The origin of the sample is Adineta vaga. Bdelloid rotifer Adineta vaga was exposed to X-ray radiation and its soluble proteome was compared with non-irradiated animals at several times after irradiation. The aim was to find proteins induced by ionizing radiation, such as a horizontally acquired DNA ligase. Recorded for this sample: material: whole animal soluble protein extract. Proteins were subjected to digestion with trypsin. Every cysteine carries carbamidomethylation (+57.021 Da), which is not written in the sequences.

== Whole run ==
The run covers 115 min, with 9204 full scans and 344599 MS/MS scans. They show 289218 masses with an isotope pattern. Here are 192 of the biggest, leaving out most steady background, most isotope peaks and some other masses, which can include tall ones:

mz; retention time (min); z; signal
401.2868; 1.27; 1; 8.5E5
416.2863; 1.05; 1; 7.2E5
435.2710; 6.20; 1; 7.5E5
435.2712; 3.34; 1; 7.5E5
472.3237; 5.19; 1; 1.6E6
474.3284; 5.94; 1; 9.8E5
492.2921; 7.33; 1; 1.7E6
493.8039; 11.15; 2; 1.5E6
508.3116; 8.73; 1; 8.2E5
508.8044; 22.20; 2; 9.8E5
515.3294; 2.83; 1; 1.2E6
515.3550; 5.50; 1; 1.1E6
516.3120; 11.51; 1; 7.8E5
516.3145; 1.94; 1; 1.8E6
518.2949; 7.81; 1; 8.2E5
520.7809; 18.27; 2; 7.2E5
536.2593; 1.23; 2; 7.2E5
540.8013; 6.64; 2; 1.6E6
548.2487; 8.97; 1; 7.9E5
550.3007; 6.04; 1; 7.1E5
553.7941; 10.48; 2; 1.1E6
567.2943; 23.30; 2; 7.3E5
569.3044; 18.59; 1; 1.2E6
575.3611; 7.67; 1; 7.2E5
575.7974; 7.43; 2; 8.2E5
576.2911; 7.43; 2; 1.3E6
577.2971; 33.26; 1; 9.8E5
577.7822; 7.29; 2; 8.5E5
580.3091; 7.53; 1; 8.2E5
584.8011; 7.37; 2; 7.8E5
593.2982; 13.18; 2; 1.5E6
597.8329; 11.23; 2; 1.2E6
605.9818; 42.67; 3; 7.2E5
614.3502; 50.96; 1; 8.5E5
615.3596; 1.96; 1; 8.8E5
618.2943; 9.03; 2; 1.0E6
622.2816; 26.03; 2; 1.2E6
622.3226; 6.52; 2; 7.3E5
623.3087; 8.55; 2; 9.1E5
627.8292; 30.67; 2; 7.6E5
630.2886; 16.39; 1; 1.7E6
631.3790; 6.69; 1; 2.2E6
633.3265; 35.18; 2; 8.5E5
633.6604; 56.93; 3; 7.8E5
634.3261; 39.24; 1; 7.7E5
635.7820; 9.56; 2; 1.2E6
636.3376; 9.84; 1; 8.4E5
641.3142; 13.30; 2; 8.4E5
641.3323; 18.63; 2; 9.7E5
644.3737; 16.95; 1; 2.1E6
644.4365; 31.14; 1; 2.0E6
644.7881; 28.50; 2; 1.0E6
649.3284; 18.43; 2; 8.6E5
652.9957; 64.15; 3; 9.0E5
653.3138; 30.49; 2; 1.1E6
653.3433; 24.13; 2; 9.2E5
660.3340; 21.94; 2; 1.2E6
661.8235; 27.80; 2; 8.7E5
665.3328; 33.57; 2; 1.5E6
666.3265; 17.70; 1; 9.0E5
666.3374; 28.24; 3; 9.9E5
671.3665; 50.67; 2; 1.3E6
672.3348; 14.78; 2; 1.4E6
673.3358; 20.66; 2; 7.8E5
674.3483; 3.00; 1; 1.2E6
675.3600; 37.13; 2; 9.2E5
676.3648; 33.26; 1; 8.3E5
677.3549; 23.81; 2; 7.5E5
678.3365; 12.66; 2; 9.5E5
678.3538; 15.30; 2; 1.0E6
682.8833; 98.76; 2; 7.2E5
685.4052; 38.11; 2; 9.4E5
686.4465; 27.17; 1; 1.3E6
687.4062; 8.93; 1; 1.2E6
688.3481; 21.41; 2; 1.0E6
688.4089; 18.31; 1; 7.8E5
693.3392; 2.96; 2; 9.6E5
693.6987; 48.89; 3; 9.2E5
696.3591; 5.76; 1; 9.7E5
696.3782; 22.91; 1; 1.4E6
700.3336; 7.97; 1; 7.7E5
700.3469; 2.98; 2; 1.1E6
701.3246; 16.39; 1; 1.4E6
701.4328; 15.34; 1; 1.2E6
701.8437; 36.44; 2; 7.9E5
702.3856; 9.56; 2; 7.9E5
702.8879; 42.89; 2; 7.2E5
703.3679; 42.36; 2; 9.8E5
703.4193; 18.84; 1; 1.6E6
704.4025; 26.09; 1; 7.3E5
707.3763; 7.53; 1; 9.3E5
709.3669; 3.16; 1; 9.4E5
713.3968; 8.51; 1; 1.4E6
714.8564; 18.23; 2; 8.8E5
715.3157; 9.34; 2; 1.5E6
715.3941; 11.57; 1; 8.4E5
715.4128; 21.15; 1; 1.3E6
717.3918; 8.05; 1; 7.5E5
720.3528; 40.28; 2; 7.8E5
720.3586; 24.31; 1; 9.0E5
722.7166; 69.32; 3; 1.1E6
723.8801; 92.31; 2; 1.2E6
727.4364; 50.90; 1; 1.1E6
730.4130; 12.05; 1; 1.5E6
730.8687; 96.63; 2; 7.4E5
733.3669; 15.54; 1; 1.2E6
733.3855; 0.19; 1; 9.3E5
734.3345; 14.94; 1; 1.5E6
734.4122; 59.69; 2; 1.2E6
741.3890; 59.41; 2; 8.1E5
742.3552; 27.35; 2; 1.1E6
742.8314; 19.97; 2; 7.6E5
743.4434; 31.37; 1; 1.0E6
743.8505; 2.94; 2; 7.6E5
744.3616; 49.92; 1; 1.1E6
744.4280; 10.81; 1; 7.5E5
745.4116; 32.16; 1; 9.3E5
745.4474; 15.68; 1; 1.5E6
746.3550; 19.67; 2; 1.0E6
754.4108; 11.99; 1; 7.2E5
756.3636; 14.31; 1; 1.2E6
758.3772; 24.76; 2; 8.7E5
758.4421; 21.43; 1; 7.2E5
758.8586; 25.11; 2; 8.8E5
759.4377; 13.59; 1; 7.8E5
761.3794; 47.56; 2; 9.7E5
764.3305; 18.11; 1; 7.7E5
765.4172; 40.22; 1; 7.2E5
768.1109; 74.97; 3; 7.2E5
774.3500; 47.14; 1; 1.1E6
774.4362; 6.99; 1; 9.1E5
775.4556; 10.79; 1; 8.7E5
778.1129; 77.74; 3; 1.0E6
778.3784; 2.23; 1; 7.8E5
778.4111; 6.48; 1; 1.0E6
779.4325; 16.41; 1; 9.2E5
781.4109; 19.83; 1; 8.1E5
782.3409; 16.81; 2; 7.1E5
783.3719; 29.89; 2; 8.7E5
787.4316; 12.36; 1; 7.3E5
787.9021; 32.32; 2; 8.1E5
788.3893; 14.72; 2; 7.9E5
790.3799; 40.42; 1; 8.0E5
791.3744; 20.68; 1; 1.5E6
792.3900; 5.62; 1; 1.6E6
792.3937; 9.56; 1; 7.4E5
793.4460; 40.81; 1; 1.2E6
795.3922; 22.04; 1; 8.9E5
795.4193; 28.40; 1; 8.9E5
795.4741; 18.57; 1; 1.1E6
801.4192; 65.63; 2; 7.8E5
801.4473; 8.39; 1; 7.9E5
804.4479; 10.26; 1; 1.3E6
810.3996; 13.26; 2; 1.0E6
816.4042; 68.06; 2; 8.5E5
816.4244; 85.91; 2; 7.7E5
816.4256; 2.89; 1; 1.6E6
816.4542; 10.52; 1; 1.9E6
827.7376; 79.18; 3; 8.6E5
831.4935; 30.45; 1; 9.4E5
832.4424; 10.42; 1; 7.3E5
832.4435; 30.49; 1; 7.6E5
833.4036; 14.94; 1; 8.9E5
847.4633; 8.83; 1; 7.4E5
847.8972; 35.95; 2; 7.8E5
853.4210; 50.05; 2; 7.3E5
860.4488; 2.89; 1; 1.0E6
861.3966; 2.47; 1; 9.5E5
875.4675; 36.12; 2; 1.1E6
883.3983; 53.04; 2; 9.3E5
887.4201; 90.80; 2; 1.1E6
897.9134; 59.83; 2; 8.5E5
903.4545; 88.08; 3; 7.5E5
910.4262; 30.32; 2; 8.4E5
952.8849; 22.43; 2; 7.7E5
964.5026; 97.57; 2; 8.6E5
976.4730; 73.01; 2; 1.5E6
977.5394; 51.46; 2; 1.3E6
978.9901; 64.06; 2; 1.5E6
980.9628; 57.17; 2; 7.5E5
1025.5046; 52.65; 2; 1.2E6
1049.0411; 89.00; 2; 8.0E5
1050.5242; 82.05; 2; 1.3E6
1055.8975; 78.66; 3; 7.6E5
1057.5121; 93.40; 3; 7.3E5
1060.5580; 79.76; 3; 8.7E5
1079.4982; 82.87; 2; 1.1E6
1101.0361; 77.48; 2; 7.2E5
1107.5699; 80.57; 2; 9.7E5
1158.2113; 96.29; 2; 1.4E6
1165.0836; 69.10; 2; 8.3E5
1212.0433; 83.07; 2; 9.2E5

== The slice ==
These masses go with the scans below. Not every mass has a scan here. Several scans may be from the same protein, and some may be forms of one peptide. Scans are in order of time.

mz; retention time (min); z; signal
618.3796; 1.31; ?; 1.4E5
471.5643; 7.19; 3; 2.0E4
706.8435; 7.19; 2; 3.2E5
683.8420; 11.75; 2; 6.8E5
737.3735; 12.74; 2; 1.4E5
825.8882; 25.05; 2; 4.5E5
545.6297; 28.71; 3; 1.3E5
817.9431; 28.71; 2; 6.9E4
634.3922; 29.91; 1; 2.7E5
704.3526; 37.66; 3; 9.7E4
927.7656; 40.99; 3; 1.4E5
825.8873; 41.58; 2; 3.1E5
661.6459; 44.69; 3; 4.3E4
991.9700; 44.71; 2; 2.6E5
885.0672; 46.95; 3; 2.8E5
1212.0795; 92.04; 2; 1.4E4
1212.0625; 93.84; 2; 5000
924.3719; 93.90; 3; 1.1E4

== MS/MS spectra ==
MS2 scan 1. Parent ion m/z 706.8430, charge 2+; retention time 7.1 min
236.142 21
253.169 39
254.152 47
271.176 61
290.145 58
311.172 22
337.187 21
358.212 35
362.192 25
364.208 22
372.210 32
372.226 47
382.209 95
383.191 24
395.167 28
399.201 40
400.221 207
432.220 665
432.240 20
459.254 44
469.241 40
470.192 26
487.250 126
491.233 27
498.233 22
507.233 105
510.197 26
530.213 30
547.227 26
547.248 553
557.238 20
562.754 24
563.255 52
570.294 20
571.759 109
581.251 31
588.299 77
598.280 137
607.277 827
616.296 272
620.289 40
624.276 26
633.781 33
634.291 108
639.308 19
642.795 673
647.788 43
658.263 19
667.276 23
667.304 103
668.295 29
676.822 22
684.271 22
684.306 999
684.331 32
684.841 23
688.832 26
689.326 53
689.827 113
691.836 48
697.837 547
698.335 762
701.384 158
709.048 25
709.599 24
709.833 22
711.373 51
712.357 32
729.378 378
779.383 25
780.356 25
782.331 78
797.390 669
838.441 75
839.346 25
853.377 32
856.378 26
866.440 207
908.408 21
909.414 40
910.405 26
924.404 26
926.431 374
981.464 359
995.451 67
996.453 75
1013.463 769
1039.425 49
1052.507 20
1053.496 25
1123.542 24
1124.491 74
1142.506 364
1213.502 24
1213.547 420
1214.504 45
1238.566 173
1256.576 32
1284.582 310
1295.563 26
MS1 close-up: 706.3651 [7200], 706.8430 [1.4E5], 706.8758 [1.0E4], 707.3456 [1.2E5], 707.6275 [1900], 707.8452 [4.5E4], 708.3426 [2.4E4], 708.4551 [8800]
Candidate sequences:
- KAAESELHDAADR (99%)
Source protein: a variant or close relative of Myosin heavy chain (EDS130_LOCUS17796, A0A814KYG7, Adineta ricciae)
Identified fragments:
253.169	b3-H2O
254.152	b3-NH3
271.176	b3
290.145	y2
372.226	a4
382.209	b4-H2O
383.191	b4-NH3
395.167	internal HDAA
399.201	y7^2
400.221	b4
432.220	y4
459.254	a5
469.241	b5-H2O
487.250	b5
491.233	b9^2
498.233	y9-H2O^2
507.233	y9^2
530.213	y5-NH3
547.248	y5
562.754	y10-H2O^2
571.759	y10^2
588.299	a6
598.280	b6-H2O
607.277	y11^2
616.296	b6
633.781	y12-H2O^2
642.795	y12^2
667.276	y6-NH3
684.306	y6
697.837	parent-H2O^2
698.335	parent-NH3^2
701.384	a7
711.373	b7-H2O
712.357	b7-NH3
729.378	b7
779.383	y7-H2O
780.356	y7-NH3
797.390	y7
838.441	a8
866.440	b8
909.414	y8-NH3
926.431	y8
981.464	b9
995.451	y9-H2O
996.453	y9-H2O M+1
1013.463	y9
1052.507	b10
1123.542	b11
1124.491	y10-H2O
1142.506	y10
1213.547	y11
1238.566	b12
1284.582	y12

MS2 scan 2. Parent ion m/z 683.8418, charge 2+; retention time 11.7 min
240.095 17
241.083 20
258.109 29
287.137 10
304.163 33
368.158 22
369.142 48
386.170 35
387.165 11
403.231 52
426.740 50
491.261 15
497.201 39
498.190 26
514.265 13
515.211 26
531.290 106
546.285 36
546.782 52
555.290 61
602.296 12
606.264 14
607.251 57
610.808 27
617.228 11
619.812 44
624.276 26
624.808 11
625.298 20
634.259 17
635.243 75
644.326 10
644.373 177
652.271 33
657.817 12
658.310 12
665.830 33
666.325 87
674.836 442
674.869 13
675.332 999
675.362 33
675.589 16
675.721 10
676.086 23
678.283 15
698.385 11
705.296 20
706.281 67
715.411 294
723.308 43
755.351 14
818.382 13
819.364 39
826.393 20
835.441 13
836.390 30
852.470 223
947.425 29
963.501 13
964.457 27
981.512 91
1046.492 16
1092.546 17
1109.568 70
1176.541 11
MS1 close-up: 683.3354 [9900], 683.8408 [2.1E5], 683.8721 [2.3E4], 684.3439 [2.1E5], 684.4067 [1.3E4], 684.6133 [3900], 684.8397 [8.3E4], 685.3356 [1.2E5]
Candidate sequences:
- QEQEHALQVER (99%)
Source protein: a variant or close relative of Myosin heavy chain (EDS130_LOCUS17796, A0A814KYG7, Adineta ricciae)
Identified fragments:
240.095	b2-H2O
241.083	b2-NH3
258.109	b2
287.137	y2-NH3
304.163	y2
368.158	b3-H2O
369.142	b3-NH3
386.170	b3
403.231	y3
426.740	y7^2
491.261	y8^2
497.201	b4-H2O
498.190	b4-NH3
514.265	y4-NH3
515.211	b4
531.290	y4
546.285	y9-H2O^2
546.782	y9-NH3^2
555.290	y9^2
610.808	y10-H2O^2
619.812	y10^2
624.276	a5
634.259	b5-H2O
635.243	b5-NH3
644.373	y5
652.271	b5
674.836	parent-H2O^2
675.332	parent-NH3^2
698.385	y6-NH3
705.296	b6-H2O
706.281	b6-NH3
715.411	y6
723.308	b6
818.382	b7-H2O
819.364	b7-NH3
835.441	y7-NH3
836.390	b7
852.470	y7
947.425	b8-NH3
963.501	y8-H2O
964.457	b8
981.512	y8
1046.492	b9-NH3
1092.546	y9-NH3
1109.568	y9

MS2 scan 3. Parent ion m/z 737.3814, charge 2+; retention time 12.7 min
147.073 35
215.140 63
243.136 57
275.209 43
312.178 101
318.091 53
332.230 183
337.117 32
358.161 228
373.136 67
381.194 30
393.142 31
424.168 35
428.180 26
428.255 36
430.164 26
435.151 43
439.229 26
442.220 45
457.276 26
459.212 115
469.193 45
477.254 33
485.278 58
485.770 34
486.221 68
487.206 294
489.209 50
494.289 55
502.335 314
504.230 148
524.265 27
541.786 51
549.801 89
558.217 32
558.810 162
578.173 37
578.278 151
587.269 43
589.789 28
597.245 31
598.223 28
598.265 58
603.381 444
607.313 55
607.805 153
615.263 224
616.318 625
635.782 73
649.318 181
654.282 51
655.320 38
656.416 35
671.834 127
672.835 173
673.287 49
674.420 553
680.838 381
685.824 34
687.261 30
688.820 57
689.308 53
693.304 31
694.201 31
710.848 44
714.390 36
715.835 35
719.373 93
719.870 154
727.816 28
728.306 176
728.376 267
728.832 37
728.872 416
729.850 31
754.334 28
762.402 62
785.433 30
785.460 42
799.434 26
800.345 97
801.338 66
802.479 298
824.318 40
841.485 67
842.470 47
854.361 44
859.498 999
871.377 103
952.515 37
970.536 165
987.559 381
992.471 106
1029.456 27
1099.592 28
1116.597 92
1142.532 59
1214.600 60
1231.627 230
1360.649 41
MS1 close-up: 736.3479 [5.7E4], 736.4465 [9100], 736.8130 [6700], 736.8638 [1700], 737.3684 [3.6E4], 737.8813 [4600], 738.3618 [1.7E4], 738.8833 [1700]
Candidate sequences:
- LEDEQGQATGLGKK (99%)
Source protein: a variant or close relative of Myosin heavy chain (EDS130_LOCUS17796, A0A814KYG7, Adineta ricciae)
Identified fragments:
215.140	a2
243.136	b2
275.209	y2
332.230	y3
358.161	b3
373.136	internal DEQ
459.212	a4
469.193	b4-H2O
485.278	y10-H2O^2
485.770	y10-NH3^2
487.206	b4
494.289	y10^2
502.335	y5
549.801	y11-H2O^2
558.810	y11^2
587.269	a5
597.245	b5-H2O
603.381	y6
607.313	y12-H2O^2
607.805	y12-NH3^2
615.263	b5
616.318	y12^2
654.282	b6-H2O
655.320	b13-H2O^2
656.416	y7-H2O
671.834	y13-H2O^2
674.420	y7
680.838	y13^2
728.376	parent-H2O^2
728.872	parent-NH3^2
785.460	y8-NH3
800.345	b7
802.479	y8
841.485	y9-H2O
842.470	y9-NH3
854.361	b8-NH3
859.498	y9
871.377	b8
970.536	y10-NH3
987.559	y10
1029.456	b10
1116.597	y11
1142.532	b11
1214.600	y12-NH3
1231.627	y12

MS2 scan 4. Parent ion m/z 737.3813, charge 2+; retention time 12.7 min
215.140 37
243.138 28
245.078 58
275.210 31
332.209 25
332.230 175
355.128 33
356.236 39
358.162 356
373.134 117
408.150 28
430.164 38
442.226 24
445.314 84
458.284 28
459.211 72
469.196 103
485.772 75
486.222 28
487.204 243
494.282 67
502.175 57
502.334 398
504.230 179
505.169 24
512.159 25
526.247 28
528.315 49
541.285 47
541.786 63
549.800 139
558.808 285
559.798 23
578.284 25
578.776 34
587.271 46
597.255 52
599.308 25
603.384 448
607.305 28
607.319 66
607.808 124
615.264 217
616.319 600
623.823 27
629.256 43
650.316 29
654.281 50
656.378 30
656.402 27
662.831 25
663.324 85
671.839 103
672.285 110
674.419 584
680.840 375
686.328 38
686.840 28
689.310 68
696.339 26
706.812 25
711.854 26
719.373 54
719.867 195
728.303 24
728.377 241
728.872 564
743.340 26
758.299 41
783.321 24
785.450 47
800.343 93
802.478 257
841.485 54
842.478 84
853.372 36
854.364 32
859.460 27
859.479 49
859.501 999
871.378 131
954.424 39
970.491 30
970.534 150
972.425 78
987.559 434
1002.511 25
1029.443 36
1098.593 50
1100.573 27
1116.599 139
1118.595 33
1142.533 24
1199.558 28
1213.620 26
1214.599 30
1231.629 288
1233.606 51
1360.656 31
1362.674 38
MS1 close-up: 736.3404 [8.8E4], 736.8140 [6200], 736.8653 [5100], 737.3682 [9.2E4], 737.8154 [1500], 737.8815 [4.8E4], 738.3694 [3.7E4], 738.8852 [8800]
The same precursor as scan 3 and at about the same time. The peaks in common include that scan's y9, y10, y10^2, y11, y11^2, y12, y12^2 and y13^2.
Candidate sequences:
- LEDEQGQATGLGKK (99%)
Source protein: a variant or close relative of Myosin heavy chain (EDS130_LOCUS17796, A0A814KYG7, Adineta ricciae)
Identified fragments:
215.140	a2
243.138	b2
245.078	internal ED
275.210	y2
332.230	y3
355.128	internal DEQ-H2O
358.162	b3
373.134	internal DEQ
445.314	y4
459.211	a4
469.196	b4-H2O
485.772	y10-NH3^2
487.204	b4
494.282	y10^2
502.175	internal EDEQ
502.334	y5
549.800	y11-H2O^2
558.808	y11^2
587.271	a5
597.255	b5-H2O
603.384	y6
607.319	y12-H2O^2
607.808	y12-NH3^2
615.264	b5
616.319	y12^2
654.281	b6-H2O
656.402	y7-H2O
671.839	y13-H2O^2
672.285	b6
674.419	y7
680.840	y13^2
728.377	parent-H2O^2
728.872	parent-NH3^2
783.321	b7-NH3
785.450	y8-NH3
800.343	b7
802.478	y8
841.485	y9-H2O
842.478	y9-NH3
853.372	b8-H2O
854.364	b8-NH3
859.501	y9
871.378	b8
954.424	b9-H2O
970.534	y10-NH3
972.425	b9
987.559	y10
1029.443	b10
1098.593	y11-H2O
1116.599	y11
1142.533	b11
1199.558	b12
1213.620	y12-H2O
1214.599	y12-NH3
1231.629	y12

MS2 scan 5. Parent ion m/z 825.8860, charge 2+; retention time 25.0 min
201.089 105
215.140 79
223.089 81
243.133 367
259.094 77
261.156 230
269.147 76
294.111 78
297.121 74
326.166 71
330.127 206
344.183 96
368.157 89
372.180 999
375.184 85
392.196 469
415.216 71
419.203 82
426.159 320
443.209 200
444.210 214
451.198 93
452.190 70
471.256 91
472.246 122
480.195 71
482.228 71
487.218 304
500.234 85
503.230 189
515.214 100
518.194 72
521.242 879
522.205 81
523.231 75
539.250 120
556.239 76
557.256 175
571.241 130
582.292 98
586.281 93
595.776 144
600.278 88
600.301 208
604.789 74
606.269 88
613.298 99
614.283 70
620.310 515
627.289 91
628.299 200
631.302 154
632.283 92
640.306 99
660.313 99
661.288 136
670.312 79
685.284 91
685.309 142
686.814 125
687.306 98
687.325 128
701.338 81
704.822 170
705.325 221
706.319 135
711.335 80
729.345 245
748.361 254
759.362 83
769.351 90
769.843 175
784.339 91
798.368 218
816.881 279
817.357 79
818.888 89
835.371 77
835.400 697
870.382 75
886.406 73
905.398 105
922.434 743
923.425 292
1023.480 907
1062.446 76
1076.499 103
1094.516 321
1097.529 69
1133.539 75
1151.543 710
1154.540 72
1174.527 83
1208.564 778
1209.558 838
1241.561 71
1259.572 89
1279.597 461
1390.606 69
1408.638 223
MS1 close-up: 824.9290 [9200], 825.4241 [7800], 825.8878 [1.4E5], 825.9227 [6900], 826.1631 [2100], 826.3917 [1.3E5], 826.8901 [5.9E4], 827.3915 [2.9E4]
Candidate sequences:
- LEEAGGATSSQVEMNK (99%)
Source protein: a variant or close relative of Myosin heavy chain (EDS130_LOCUS17796, A0A814KYG7, Adineta ricciae)
Identified fragments:
201.089	internal EA
215.140	a2
243.133	b2
259.094	internal EE
261.156	y2
330.127	internal EEA
344.183	a3
372.180	b3
392.196	y3
415.216	a4
443.209	b4
444.210	internal SQVE
482.228	b5-H2O
500.234	b5
503.230	y4-H2O
521.242	y4
539.250	b6-H2O
557.256	b6
595.776	y12-H2O^2
600.301	a7
604.789	y12^2
620.310	y5
628.299	b7
631.302	y13-H2O^2
640.306	y13^2
704.822	y14^2
705.325	y14^2 M+1
711.335	b8-H2O
729.345	b8
748.361	y6
769.351	y15^2
798.368	b9-H2O
816.881	parent-H2O^2
817.357	parent-NH3^2
835.400	y7
905.398	y8-NH3
922.434	y8
1023.480	y9
1076.499	y10-H2O
1094.516	y10
1133.539	y11-H2O
1151.543	y11
1208.564	y12
1209.558	y12 M+1
1241.561	b13-H2O
1259.572	b13
1279.597	y13
1390.606	b14
1408.638	y14

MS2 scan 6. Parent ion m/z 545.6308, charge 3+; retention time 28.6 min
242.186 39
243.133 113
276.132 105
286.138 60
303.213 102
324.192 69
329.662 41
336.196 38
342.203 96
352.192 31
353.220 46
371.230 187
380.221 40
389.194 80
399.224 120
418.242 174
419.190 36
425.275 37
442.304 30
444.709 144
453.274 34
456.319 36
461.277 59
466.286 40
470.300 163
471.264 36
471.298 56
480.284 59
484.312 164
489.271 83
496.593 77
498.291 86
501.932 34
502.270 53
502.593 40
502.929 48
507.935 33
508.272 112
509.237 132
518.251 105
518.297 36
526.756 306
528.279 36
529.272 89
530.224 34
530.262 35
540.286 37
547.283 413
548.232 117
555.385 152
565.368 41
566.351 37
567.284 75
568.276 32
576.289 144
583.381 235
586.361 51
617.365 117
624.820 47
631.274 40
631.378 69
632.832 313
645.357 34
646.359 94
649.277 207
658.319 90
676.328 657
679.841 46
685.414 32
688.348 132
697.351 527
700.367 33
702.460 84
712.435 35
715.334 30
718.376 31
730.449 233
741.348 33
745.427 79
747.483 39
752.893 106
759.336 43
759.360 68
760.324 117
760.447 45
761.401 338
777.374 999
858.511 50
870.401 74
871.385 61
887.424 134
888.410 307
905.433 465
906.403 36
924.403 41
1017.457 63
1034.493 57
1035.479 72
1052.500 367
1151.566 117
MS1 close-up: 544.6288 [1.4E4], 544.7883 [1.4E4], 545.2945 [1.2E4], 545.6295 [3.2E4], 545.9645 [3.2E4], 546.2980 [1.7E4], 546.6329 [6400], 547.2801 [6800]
Candidate sequences:
- LKELVFQTEEDRK (99%)
Source protein: a variant or close relative of Myosin heavy chain (EDS130_LOCUS17796, A0A814KYG7, Adineta ricciae)
Identified fragments:
242.186	b2
243.133	internal EL
276.132	internal FQ
303.213	y2
324.192	internal ELV-H2O
329.662	y5-H2O^2
342.203	internal ELV
353.220	b3-H2O
371.230	b3
389.194	y6^2
418.242	y3
444.709	y7-NH3^2
456.319	a4
470.300	internal KELV
480.284	b8^2
484.312	b4
489.271	internal ELVF
507.935	y12^3
526.756	y8^2
529.272	y4-H2O
530.224	internal EEDR
530.262	y4-NH3
547.283	y4
555.385	a5
565.368	b5-H2O
566.351	b5-NH3
567.284	y9-H2O^2
576.289	y9^2
583.381	b5
632.832	y10^2
658.319	y5-H2O
676.328	y5
688.348	y11-H2O^2
697.351	y11^2
702.460	a6
712.435	b6-H2O
730.449	b6
752.893	y12-NH3^2
759.360	y6-H2O
761.401	y12^2
777.374	y6
858.511	b7
887.424	y7-H2O
888.410	y7-NH3
905.433	y7
1034.493	y8-H2O
1035.479	y8-NH3
1052.500	y8
1151.566	y9

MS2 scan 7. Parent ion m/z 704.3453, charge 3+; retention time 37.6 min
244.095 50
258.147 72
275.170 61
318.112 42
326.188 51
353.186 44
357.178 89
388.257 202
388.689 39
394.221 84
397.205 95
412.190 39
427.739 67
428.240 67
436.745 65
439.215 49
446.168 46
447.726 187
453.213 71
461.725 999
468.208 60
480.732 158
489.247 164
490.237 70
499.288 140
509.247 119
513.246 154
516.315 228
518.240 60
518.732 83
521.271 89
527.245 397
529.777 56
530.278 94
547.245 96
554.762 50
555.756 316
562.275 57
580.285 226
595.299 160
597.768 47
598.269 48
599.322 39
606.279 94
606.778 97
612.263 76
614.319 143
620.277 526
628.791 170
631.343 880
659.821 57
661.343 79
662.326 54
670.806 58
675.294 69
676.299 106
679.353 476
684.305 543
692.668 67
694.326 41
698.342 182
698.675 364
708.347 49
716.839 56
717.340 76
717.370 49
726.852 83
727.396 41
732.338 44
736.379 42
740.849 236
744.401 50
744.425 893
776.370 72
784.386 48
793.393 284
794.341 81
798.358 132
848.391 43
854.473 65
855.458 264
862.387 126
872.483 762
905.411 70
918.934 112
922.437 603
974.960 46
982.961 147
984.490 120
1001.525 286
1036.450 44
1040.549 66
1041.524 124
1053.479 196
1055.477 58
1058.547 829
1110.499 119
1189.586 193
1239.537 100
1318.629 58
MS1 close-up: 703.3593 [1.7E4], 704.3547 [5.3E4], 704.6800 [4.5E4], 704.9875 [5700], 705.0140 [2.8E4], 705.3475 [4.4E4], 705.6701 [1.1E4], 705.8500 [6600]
Candidate sequences:
- KHQDAVNEMGEQIDQLQK (99%)
Source protein: a variant or close relative of Myosin heavy chain (EDS130_LOCUS17796, A0A814KYG7, Adineta ricciae)
Identified fragments:
244.095	internal QD
258.147	y2-NH3
275.170	y2
318.112	internal EMG
357.178	internal QID
388.257	y3
388.689	b7-NH3^2
394.221	b3
397.205	b7^2
427.739	y7-H2O^2
428.240	y7-H2O^2 M+1
436.745	y7^2
446.168	internal MGEQ
453.213	b8-NH3^2
461.725	b8^2
499.288	y4-NH3
509.247	b4
516.315	y4
518.240	b9-H2O^2
518.732	b9-NH3^2
521.271	y9-NH3^2
527.245	b9^2
529.777	y9^2
547.245	b10-NH3^2
555.756	b10^2
562.275	b5-H2O
580.285	b5
595.299	y10^2
614.319	y5-NH3
620.277	b11^2
631.343	y5
659.821	y11^2
661.343	b6-H2O
662.326	b6-NH3
675.294	b12-H2O^2
679.353	b6
684.305	b12^2
698.342	parent-H2O^3
698.675	parent-NH3^3
716.839	y12^2
717.340	y12^2 M+1
727.396	y6-NH3
732.338	b13-NH3^2
740.849	b13^2
744.425	y6
776.370	b7-NH3
793.393	b7
798.358	b14^2
854.473	y7-H2O
855.458	y7-NH3
862.387	b15^2
872.483	y7
905.411	b8-NH3
918.934	b16^2
922.437	b8
982.961	b17^2
984.490	y8-NH3
1001.525	y8
1036.450	b9-NH3
1040.549	y9-H2O
1041.524	y9-NH3
1053.479	b9
1058.547	y9
1110.499	b10
1189.586	y10
1239.537	b11
1318.629	y11

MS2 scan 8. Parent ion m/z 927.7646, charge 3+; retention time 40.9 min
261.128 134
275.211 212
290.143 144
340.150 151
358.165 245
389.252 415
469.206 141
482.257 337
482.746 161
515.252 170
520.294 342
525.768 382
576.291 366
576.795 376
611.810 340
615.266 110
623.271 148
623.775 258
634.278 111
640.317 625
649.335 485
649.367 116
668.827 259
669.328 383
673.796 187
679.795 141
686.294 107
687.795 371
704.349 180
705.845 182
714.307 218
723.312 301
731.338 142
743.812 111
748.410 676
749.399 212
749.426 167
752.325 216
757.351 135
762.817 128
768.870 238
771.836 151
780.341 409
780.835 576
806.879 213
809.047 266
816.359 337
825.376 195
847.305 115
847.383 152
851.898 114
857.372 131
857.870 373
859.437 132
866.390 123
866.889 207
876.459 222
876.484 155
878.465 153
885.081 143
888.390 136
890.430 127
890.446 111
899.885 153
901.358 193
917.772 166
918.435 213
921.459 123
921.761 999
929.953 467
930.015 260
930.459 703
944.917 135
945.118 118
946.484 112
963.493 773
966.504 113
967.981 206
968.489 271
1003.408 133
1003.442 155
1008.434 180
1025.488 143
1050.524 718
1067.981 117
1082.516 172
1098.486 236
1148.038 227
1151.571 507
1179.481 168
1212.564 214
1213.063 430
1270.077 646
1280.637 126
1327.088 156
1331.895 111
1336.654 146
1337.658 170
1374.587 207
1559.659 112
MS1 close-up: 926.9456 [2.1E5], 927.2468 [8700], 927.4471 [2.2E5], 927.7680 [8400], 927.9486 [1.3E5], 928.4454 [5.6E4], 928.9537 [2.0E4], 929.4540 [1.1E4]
Candidate sequences:
- ELDEMNDRLEEAGGATSSQVEMNKK (50%)
- EIDEMNDRLEEAGGATSSQVEMNKK (50%)
Mass alone cannot separate the I and L versions.
Source protein: a variant or close relative of Myosin heavy chain (EDS130_LOCUS17796, A0A814KYG7, Adineta ricciae)
Identified fragments (best match):
275.211	y2
340.150	b3-H2O
358.165	b3
389.252	y3
482.257	y8^2
520.294	y4
525.768	y9^2
576.291	y10^2
576.795	y10^2 M+1
611.810	y11^2
623.271	b10^2
640.317	y12^2
649.335	y5
668.827	y13^2
669.328	y13^2 M+1
687.795	b11^2
704.349	y14^2
714.307	b12-H2O^2
723.312	b12^2
748.410	y6
768.870	y15^2
771.836	b14-NH3^2
780.341	b14^2
847.305	b7
857.372	b16-H2O^2
857.870	b16-NH3^2
859.437	y7-NH3
866.390	b16^2
866.889	b16^2 M+1
876.459	y7
921.761	parent-H2O^3
946.484	y8-NH3
963.493	y8
967.981	y18^2
968.489	y18^2 M+1
1003.408	b8
1008.434	b19-H2O^2
1025.488	y19^2
1050.524	y9
1082.516	y20^2
1098.486	b9-H2O
1148.038	y21^2
1151.571	y10
1212.564	y22^2
1213.063	y22^2 M+1
1270.077	y23^2
1336.654	y13
1337.658	y13 M+1
1374.587	b11
1559.659	b14

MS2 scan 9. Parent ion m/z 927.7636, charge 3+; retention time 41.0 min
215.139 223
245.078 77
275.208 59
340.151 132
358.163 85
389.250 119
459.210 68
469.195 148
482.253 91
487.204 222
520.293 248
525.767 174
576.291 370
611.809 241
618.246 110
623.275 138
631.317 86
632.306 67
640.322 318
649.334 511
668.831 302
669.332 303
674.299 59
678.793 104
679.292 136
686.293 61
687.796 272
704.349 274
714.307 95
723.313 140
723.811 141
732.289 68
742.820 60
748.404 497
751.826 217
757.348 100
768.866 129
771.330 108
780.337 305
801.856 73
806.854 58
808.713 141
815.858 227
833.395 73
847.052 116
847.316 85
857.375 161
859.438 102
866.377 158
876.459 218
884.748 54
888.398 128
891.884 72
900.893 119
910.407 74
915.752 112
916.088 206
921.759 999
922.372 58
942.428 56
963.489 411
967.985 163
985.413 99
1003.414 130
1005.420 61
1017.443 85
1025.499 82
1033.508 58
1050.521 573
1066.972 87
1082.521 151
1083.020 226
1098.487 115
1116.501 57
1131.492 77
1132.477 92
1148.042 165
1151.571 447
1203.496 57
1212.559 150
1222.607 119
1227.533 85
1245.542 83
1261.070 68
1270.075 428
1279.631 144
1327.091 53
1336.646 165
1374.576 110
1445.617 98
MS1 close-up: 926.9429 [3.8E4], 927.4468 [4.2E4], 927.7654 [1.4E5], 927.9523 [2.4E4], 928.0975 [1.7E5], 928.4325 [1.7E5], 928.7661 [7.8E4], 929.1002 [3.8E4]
Candidate sequences:
- ELDEMNDRLEEAGGATSSQVEMNKK (50%)
- EIDEMNDRLEEAGGATSSQVEMNKK (50%)
Mass alone cannot separate the I and L versions.
Source protein: a variant or close relative of Myosin heavy chain (EDS130_LOCUS17796, A0A814KYG7, Adineta ricciae)
Identified fragments (best match):
215.139	a2
245.078	internal DE
275.208	y2
340.151	b3-H2O
358.163	b3
389.250	y3
459.210	a4
469.195	b4-H2O
482.253	y8^2
487.204	b4
520.293	y4
525.767	y9^2
576.291	y10^2
611.809	y11^2
618.246	b5
623.275	b10^2
631.317	y5-H2O
632.306	y5-NH3
640.322	y12^2
649.334	y5
668.831	y13^2
669.332	y13^2 M+1
678.793	b11-H2O^2
679.292	b11-NH3^2
687.796	b11^2
704.349	y14^2
714.307	b12-H2O^2
723.313	b12^2
723.811	b12^2 M+1
732.289	b6
742.820	b13-H2O^2
748.404	y6
751.826	b13^2
768.866	y15^2
771.330	b14-H2O^2
780.337	b14^2
806.854	b15-H2O^2
808.713	y22^3
815.858	b15^2
833.395	y16^2
847.052	y23^3
847.316	b7
857.375	b16-H2O^2
859.438	y7-NH3
866.377	b16^2
876.459	y7
884.748	y24^3
900.893	b17-H2O^2
921.759	parent-H2O^3
963.489	y8
967.985	y18^2
985.413	b8-H2O
1003.414	b8
1017.443	b19^2
1025.499	y19^2
1033.508	y9-NH3
1050.521	y9
1066.972	b20^2
1082.521	y20^2
1083.020	y20^2 M+1
1098.487	b9-H2O
1116.501	b9
1131.492	b21^2
1148.042	y21^2
1151.571	y10
1212.559	y22^2
1222.607	y11
1227.533	b10-H2O
1245.542	b10
1261.070	y23-H2O^2
1270.075	y23^2
1279.631	y12
1336.646	y13
1374.576	b11
1445.617	b12

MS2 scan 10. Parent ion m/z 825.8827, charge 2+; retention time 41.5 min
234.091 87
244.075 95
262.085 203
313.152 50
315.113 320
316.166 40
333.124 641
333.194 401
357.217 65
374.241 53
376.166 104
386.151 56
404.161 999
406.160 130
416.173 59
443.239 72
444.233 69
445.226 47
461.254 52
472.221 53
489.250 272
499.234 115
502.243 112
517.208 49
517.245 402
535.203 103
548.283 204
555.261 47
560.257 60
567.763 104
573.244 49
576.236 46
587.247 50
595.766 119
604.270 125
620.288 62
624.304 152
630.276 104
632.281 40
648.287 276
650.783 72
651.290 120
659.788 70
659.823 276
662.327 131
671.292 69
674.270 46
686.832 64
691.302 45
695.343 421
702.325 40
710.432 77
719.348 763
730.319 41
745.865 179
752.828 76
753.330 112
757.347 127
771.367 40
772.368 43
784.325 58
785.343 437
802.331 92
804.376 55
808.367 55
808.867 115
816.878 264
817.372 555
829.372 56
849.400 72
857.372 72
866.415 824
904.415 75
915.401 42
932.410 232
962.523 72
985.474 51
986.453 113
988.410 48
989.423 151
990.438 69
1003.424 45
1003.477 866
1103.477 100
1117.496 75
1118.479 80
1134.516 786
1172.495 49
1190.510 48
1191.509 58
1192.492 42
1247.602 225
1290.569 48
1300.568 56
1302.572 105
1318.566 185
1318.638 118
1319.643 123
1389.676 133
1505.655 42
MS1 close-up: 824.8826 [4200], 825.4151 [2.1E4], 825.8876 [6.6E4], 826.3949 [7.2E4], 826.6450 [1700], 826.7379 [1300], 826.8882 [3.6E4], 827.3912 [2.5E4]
Candidate sequences:
- CTAAIMHFGNSQWK (99%)
Source protein: a variant or close relative of Myosin heavy chain (EDS130_LOCUS17796, A0A814KYG7, Adineta ricciae)
Identified fragments:
234.091	a2
244.075	b2-H2O
262.085	b2
315.113	b3-H2O
316.166	y2-NH3
333.124	b3
333.194	y2
376.166	a4
386.151	b4-H2O
404.161	b4
416.173	internal MHF
443.239	y3-H2O
461.254	y3
489.250	a5
499.234	b5-H2O
502.243	y8^2
517.245	b5
548.283	y4
567.763	y9^2
587.247	b11-NH3^2
620.288	a6
624.304	y10^2
630.276	b6-H2O
648.287	b6
650.783	b12-H2O^2
659.788	b12^2
659.823	y11^2
662.327	y5
686.832	y12-NH3^2
695.343	y12^2
702.325	y6-NH3
719.348	y6
745.865	y13^2
752.828	b13^2
753.330	b13^2 M+1
757.347	a7
785.343	b7
816.878	parent-H2O^2
817.372	parent-NH3^2
866.415	y7
904.415	a8
932.410	b8
985.474	y8-H2O
986.453	y8-NH3
1003.477	y8
1103.477	b10
1117.496	y9-NH3
1134.516	y9
1172.495	b11-H2O
1190.510	b11
1191.509	b11 M+1
1247.602	y10
1290.569	a12
1300.568	b12-H2O
1318.566	b12
1318.638	y11
1319.643	y11 M+1
1389.676	y12

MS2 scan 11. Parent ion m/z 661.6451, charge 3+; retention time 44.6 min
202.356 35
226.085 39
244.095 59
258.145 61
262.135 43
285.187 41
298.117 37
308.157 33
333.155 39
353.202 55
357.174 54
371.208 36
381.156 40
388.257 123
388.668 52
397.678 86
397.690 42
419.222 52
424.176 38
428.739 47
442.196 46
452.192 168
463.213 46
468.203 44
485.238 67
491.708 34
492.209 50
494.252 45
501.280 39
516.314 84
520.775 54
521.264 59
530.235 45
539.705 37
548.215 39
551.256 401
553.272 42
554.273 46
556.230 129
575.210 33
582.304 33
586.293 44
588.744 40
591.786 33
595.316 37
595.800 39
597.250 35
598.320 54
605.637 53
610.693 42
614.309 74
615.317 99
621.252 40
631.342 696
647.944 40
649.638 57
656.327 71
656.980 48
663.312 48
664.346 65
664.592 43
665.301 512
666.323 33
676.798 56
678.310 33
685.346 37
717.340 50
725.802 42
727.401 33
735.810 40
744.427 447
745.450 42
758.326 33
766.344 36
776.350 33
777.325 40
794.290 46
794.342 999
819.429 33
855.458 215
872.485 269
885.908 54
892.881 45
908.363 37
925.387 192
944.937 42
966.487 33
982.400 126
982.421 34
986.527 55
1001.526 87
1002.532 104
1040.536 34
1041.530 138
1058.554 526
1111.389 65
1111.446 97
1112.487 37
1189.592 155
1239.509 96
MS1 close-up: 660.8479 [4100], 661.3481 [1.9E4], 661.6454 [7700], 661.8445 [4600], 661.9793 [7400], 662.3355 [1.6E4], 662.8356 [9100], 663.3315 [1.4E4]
Compared with scan 7, the neutral mass is about 128.10 Da lighter. The peaks in common include scan 7's y3, y4, y5, y6, y7, y8, y9 and y10. Moved by the same mass, divided by the ion's charge: that scan's b4 to 381.156 (b3 here), b5 to 452.192 (b4 here), b6 to 551.256 (b5 here), b7 to 665.301 (b6 here), b7^2 to 333.155 (b6^2 here).
Candidate sequences:
- HQDAVNEMGEQIDQLQK (99%)
Source protein: a variant or close relative of Myosin heavy chain (EDS130_LOCUS17796, A0A814KYG7, Adineta ricciae)
Identified fragments:
244.095	internal QD
258.145	y2-NH3
333.155	b6^2
381.156	b3
388.257	y3
388.668	b7-H2O^2
397.678	b7^2
452.192	b4
485.238	internal QIDQ
491.708	b9^2
516.314	y4
520.775	y9-H2O^2
521.264	y9-NH3^2
551.256	b5
556.230	b10^2
586.293	y10-H2O^2
614.309	y5-NH3
631.342	y5
665.301	b6
676.798	b12^2
725.802	b13-NH3^2
727.401	y6-NH3
744.427	y6
766.344	a7
777.325	b7-NH3
794.342	b7
855.458	y7-NH3
872.485	y7
908.363	b8-NH3
925.387	b8
982.400	b9
1001.526	y8
1002.532	y8 M+1
1040.536	y9-H2O
1041.530	y9-NH3
1058.554	y9
1111.446	b10
1189.592	y10
1239.509	b11

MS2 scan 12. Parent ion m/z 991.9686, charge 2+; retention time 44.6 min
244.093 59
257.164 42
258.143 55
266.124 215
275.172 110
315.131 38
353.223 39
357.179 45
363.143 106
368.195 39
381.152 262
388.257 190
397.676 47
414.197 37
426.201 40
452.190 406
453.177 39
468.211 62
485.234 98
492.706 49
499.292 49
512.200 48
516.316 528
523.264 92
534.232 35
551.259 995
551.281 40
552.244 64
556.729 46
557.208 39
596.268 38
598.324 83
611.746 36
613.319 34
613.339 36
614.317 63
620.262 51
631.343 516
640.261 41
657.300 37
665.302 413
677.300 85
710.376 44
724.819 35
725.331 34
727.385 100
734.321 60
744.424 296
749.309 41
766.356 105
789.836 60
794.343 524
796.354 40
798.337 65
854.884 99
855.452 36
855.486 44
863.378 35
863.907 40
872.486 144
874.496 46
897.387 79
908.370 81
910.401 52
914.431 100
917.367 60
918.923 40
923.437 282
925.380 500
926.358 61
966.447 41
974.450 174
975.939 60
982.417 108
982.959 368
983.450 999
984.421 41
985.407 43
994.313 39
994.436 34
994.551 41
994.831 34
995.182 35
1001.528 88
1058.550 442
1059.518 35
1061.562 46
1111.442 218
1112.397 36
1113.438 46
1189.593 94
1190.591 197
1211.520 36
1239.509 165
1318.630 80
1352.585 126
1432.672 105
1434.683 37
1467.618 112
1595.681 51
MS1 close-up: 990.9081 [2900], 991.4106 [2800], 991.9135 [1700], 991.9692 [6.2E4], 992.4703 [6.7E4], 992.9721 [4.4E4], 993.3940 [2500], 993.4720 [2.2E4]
Same neutral mass as scan 11, in a different charge state and at about the same time. Recurring here: scan 11's y3, y4, y5, y6, y7, y8, y9 and y10.
Candidate sequences:
- HQDAVNEMGEQIDQLQK (99%)
Source protein: a variant or close relative of Myosin heavy chain (EDS130_LOCUS17796, A0A814KYG7, Adineta ricciae)
Identified fragments:
244.093	internal QD
258.143	y2-NH3
266.124	b2
275.172	y2
315.131	internal QDA
357.179	internal QID
363.143	b3-H2O
381.152	b3
388.257	y3
414.197	internal QDAV
452.190	b4
485.234	internal QIDQ
499.292	y4-NH3
516.316	y4
523.264	a5
534.232	b5-NH3
551.259	b5
611.746	b11-NH3^2
613.339	y5-H2O
614.317	y5-NH3
620.262	b11^2
631.343	y5
665.302	b6
734.321	b13^2
744.424	y6
789.836	b14-NH3^2
794.343	b7
798.337	b14^2
854.884	b15^2
855.452	y7-NH3
872.486	y7
897.387	a8
910.401	b16-NH3^2
914.431	y16-H2O^2
918.923	b16^2
923.437	y16^2
925.380	b8
982.417	b9
982.959	parent-H2O^2
983.450	parent-NH3^2
1001.528	y8
1058.550	y9
1111.442	b10
1189.593	y10
1211.520	a11
1239.509	b11
1318.630	y11
1352.585	b12
1432.672	y12
1467.618	b13
1595.681	b14

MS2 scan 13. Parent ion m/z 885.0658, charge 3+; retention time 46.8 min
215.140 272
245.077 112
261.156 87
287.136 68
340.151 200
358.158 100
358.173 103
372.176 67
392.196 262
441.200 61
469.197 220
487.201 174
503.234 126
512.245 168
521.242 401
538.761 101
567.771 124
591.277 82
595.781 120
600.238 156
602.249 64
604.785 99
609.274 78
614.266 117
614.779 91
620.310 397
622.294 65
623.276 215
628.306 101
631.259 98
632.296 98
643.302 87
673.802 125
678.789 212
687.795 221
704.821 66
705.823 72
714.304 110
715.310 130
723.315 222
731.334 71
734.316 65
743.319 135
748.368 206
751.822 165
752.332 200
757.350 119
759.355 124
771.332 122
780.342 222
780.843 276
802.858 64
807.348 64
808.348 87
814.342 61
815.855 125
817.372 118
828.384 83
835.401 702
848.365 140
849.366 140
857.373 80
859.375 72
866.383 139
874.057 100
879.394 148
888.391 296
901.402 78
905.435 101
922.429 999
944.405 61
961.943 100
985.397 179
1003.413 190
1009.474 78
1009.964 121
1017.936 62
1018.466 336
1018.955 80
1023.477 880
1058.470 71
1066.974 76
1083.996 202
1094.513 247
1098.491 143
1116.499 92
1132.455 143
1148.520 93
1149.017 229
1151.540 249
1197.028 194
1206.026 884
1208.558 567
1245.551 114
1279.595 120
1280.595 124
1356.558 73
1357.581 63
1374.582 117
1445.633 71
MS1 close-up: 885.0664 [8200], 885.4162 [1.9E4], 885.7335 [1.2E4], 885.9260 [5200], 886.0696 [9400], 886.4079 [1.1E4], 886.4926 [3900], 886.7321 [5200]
Candidate sequences:
- ELDEMNDRLEEAGGATSSQVEMNK (50%)
- EIDEMNDRLEEAGGATSSQVEMNK (50%)
Mass alone cannot separate the I and L versions.
Source protein: a variant or close relative of Myosin heavy chain (EDS130_LOCUS17796, A0A814KYG7, Adineta ricciae)
Identified fragments (best match):
215.140	a2
245.077	internal DE
261.156	y2
287.136	internal GGAT
340.151	b3-H2O
358.158	b3
372.176	internal LEE
392.196	y3
469.197	b4-H2O
487.201	b4
503.234	y4-H2O
512.245	y9^2
521.242	y4
538.761	y10-H2O^2
595.781	y12-H2O^2
600.238	b5-H2O
604.785	y12^2
614.266	b10-H2O^2
620.310	y5
623.276	b10^2
678.789	b11-H2O^2
687.795	b11^2
704.821	y14^2
714.304	b12-H2O^2
723.315	b12^2
731.334	y6-NH3
743.319	b13-NH3^2
748.368	y6
751.822	b13^2
771.332	b14-H2O^2
780.342	b14^2
780.843	b14^2 M+1
807.348	b15-NH3^2
815.855	b15^2
835.401	y7
857.373	b16-H2O^2
866.383	b16^2
879.394	parent-NH3^3
922.429	y8
944.405	b18-H2O^2
985.397	b8-H2O
1003.413	b8
1009.474	y19-H2O^2
1009.964	y19-NH3^2
1018.466	y19^2
1023.477	y9
1058.470	b20-NH3^2
1066.974	b20^2
1083.996	y20^2
1094.513	y10
1098.491	b9-H2O
1116.499	b9
1148.520	y21^2
1149.017	y21^2 M+1
1151.540	y11
1197.028	b22^2
1206.026	y22^2
1208.558	y12
1245.551	b10
1279.595	y13
1280.595	y13 M+1
1356.558	b11-H2O
1357.581	b11-NH3
1374.582	b11
1445.633	b12

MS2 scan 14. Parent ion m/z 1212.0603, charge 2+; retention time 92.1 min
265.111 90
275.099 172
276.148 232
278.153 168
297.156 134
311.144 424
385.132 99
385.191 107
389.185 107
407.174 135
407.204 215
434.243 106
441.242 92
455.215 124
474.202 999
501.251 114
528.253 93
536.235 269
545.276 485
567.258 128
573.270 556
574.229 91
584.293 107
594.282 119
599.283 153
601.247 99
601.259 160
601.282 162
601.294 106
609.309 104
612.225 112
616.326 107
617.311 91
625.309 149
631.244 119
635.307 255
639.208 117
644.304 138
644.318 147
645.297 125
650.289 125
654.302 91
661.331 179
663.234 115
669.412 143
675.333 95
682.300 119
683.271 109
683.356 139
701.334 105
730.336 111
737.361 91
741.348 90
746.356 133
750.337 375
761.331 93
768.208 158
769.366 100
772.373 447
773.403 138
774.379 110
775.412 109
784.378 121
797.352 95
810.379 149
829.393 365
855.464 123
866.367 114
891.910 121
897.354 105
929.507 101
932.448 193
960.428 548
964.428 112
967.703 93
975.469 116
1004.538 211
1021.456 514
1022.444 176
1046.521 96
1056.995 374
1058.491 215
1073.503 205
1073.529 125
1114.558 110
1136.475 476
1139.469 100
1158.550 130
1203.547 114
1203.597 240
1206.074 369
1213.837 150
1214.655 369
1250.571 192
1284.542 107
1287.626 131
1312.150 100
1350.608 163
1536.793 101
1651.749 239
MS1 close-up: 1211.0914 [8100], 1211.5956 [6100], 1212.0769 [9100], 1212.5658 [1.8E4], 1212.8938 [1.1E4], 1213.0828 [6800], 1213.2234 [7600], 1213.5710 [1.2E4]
Candidate sequences: unassigned

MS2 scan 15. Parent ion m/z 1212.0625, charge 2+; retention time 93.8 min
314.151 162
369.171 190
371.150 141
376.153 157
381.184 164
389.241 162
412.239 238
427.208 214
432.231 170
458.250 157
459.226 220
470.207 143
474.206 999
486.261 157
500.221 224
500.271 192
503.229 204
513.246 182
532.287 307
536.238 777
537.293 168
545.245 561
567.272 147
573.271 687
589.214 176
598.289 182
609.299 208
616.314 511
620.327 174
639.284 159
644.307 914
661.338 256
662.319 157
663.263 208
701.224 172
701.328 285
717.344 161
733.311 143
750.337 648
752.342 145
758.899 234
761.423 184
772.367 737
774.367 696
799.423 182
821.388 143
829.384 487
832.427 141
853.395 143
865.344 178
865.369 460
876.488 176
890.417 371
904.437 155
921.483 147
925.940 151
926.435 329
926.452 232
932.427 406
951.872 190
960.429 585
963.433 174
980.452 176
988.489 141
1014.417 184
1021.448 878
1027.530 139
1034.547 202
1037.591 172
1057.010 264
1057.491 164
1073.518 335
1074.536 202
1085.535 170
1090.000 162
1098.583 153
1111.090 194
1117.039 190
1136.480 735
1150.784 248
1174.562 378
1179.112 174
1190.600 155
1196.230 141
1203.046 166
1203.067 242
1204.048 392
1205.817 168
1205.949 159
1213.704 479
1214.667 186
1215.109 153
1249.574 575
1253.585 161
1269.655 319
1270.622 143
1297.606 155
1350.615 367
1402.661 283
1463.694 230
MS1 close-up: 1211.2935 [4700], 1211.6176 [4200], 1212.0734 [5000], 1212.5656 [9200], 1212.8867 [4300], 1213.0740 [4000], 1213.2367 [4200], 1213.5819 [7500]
Candidate sequences: none found

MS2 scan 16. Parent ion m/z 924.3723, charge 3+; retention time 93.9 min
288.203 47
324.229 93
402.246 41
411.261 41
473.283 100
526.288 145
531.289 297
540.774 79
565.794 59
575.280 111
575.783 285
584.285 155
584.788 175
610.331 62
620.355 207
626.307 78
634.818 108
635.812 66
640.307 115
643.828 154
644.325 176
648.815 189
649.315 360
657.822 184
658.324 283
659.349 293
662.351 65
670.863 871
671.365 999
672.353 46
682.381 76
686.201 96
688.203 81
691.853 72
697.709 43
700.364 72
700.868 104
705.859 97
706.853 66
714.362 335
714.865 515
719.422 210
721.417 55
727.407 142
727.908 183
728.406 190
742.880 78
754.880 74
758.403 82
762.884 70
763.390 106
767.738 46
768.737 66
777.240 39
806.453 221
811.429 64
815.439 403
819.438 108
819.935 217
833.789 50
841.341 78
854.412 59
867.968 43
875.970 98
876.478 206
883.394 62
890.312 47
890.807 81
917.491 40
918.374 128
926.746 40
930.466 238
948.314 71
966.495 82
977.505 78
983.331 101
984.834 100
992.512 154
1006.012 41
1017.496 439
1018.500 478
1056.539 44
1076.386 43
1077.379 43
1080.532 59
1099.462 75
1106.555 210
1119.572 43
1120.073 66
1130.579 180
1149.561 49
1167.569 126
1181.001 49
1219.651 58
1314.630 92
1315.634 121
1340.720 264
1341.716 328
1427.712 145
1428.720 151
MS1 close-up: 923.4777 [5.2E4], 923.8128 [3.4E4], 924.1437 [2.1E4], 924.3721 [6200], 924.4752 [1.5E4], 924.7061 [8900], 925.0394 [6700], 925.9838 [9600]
Candidate sequences:
- YSCYDDM[+15.9949]ADLTYLNDASVFANLR with a calcium ion in place of two protons (+37.947 Da); the site is not settled (40%)
Source protein: a variant or close relative of Myosin heavy chain (EDS130_LOCUS17796, A0A814KYG7, Adineta ricciae), if the peptide is right
Identified fragments:
288.203	y2
402.246	y3
473.283	y4
610.331	y11^2
620.355	y5
691.853	y12^2
719.422	y6
806.453	y7
918.374	parent-H2O^3
992.512	y9
1099.462	y19^2
1106.555	y10
1181.001	y20^2
1219.651	y11

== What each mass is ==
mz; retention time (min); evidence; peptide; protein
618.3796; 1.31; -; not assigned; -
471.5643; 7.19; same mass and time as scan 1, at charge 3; KAAESELHDAADR; a variant or close relative of Myosin heavy chain (A0A814KYG7)
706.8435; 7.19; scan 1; KAAESELHDAADR; a variant or close relative of Myosin heavy chain (A0A814KYG7)
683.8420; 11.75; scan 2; QEQEHALQVER; a variant or close relative of Myosin heavy chain (A0A814KYG7)
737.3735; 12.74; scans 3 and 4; LEDEQGQATGLGKK; a variant or close relative of Myosin heavy chain (A0A814KYG7)
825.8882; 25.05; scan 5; LEEAGGATSSQVEMNK; a variant or close relative of Myosin heavy chain (A0A814KYG7)
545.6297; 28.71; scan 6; LKELVFQTEEDRK; a variant or close relative of Myosin heavy chain (A0A814KYG7)
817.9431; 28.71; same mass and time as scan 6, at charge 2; LKELVFQTEEDRK; a variant or close relative of Myosin heavy chain (A0A814KYG7)
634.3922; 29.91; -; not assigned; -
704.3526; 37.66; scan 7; KHQDAVNEMGEQIDQLQK; a variant or close relative of Myosin heavy chain (A0A814KYG7)
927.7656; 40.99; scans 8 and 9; ELDEMNDRLEEAGGATSSQVEMNKK (I or L uncertain); a variant or close relative of Myosin heavy chain (A0A814KYG7)
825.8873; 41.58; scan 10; CTAAIMHFGNSQWK; a variant or close relative of Myosin heavy chain (A0A814KYG7)
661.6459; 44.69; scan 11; HQDAVNEMGEQIDQLQK; a variant or close relative of Myosin heavy chain (A0A814KYG7)
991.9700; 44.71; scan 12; HQDAVNEMGEQIDQLQK; a variant or close relative of Myosin heavy chain (A0A814KYG7)
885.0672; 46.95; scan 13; ELDEMNDRLEEAGGATSSQVEMNK (I or L uncertain); a variant or close relative of Myosin heavy chain (A0A814KYG7)
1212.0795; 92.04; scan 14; not assigned; -
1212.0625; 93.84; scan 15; not assigned; -
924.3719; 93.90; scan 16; YSCYDDM[+15.9949]ADLTYLNDASVFANLR with a calcium ion in place of two protons (+37.947 Da); the site is not settled (only a guess); a variant or close relative of Myosin heavy chain (A0A814KYG7), if the peptide is right

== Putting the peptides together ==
- Scans 1, 2, 3, 4, 5, 6, 7, 8, 9, 10, 11, 12 and 13: 10 peptides of Myosin heavy chain (EDS130_LOCUS17796, A0A814KYG7, Adineta ricciae) or of its close relatives. Scan 16 may belong here too.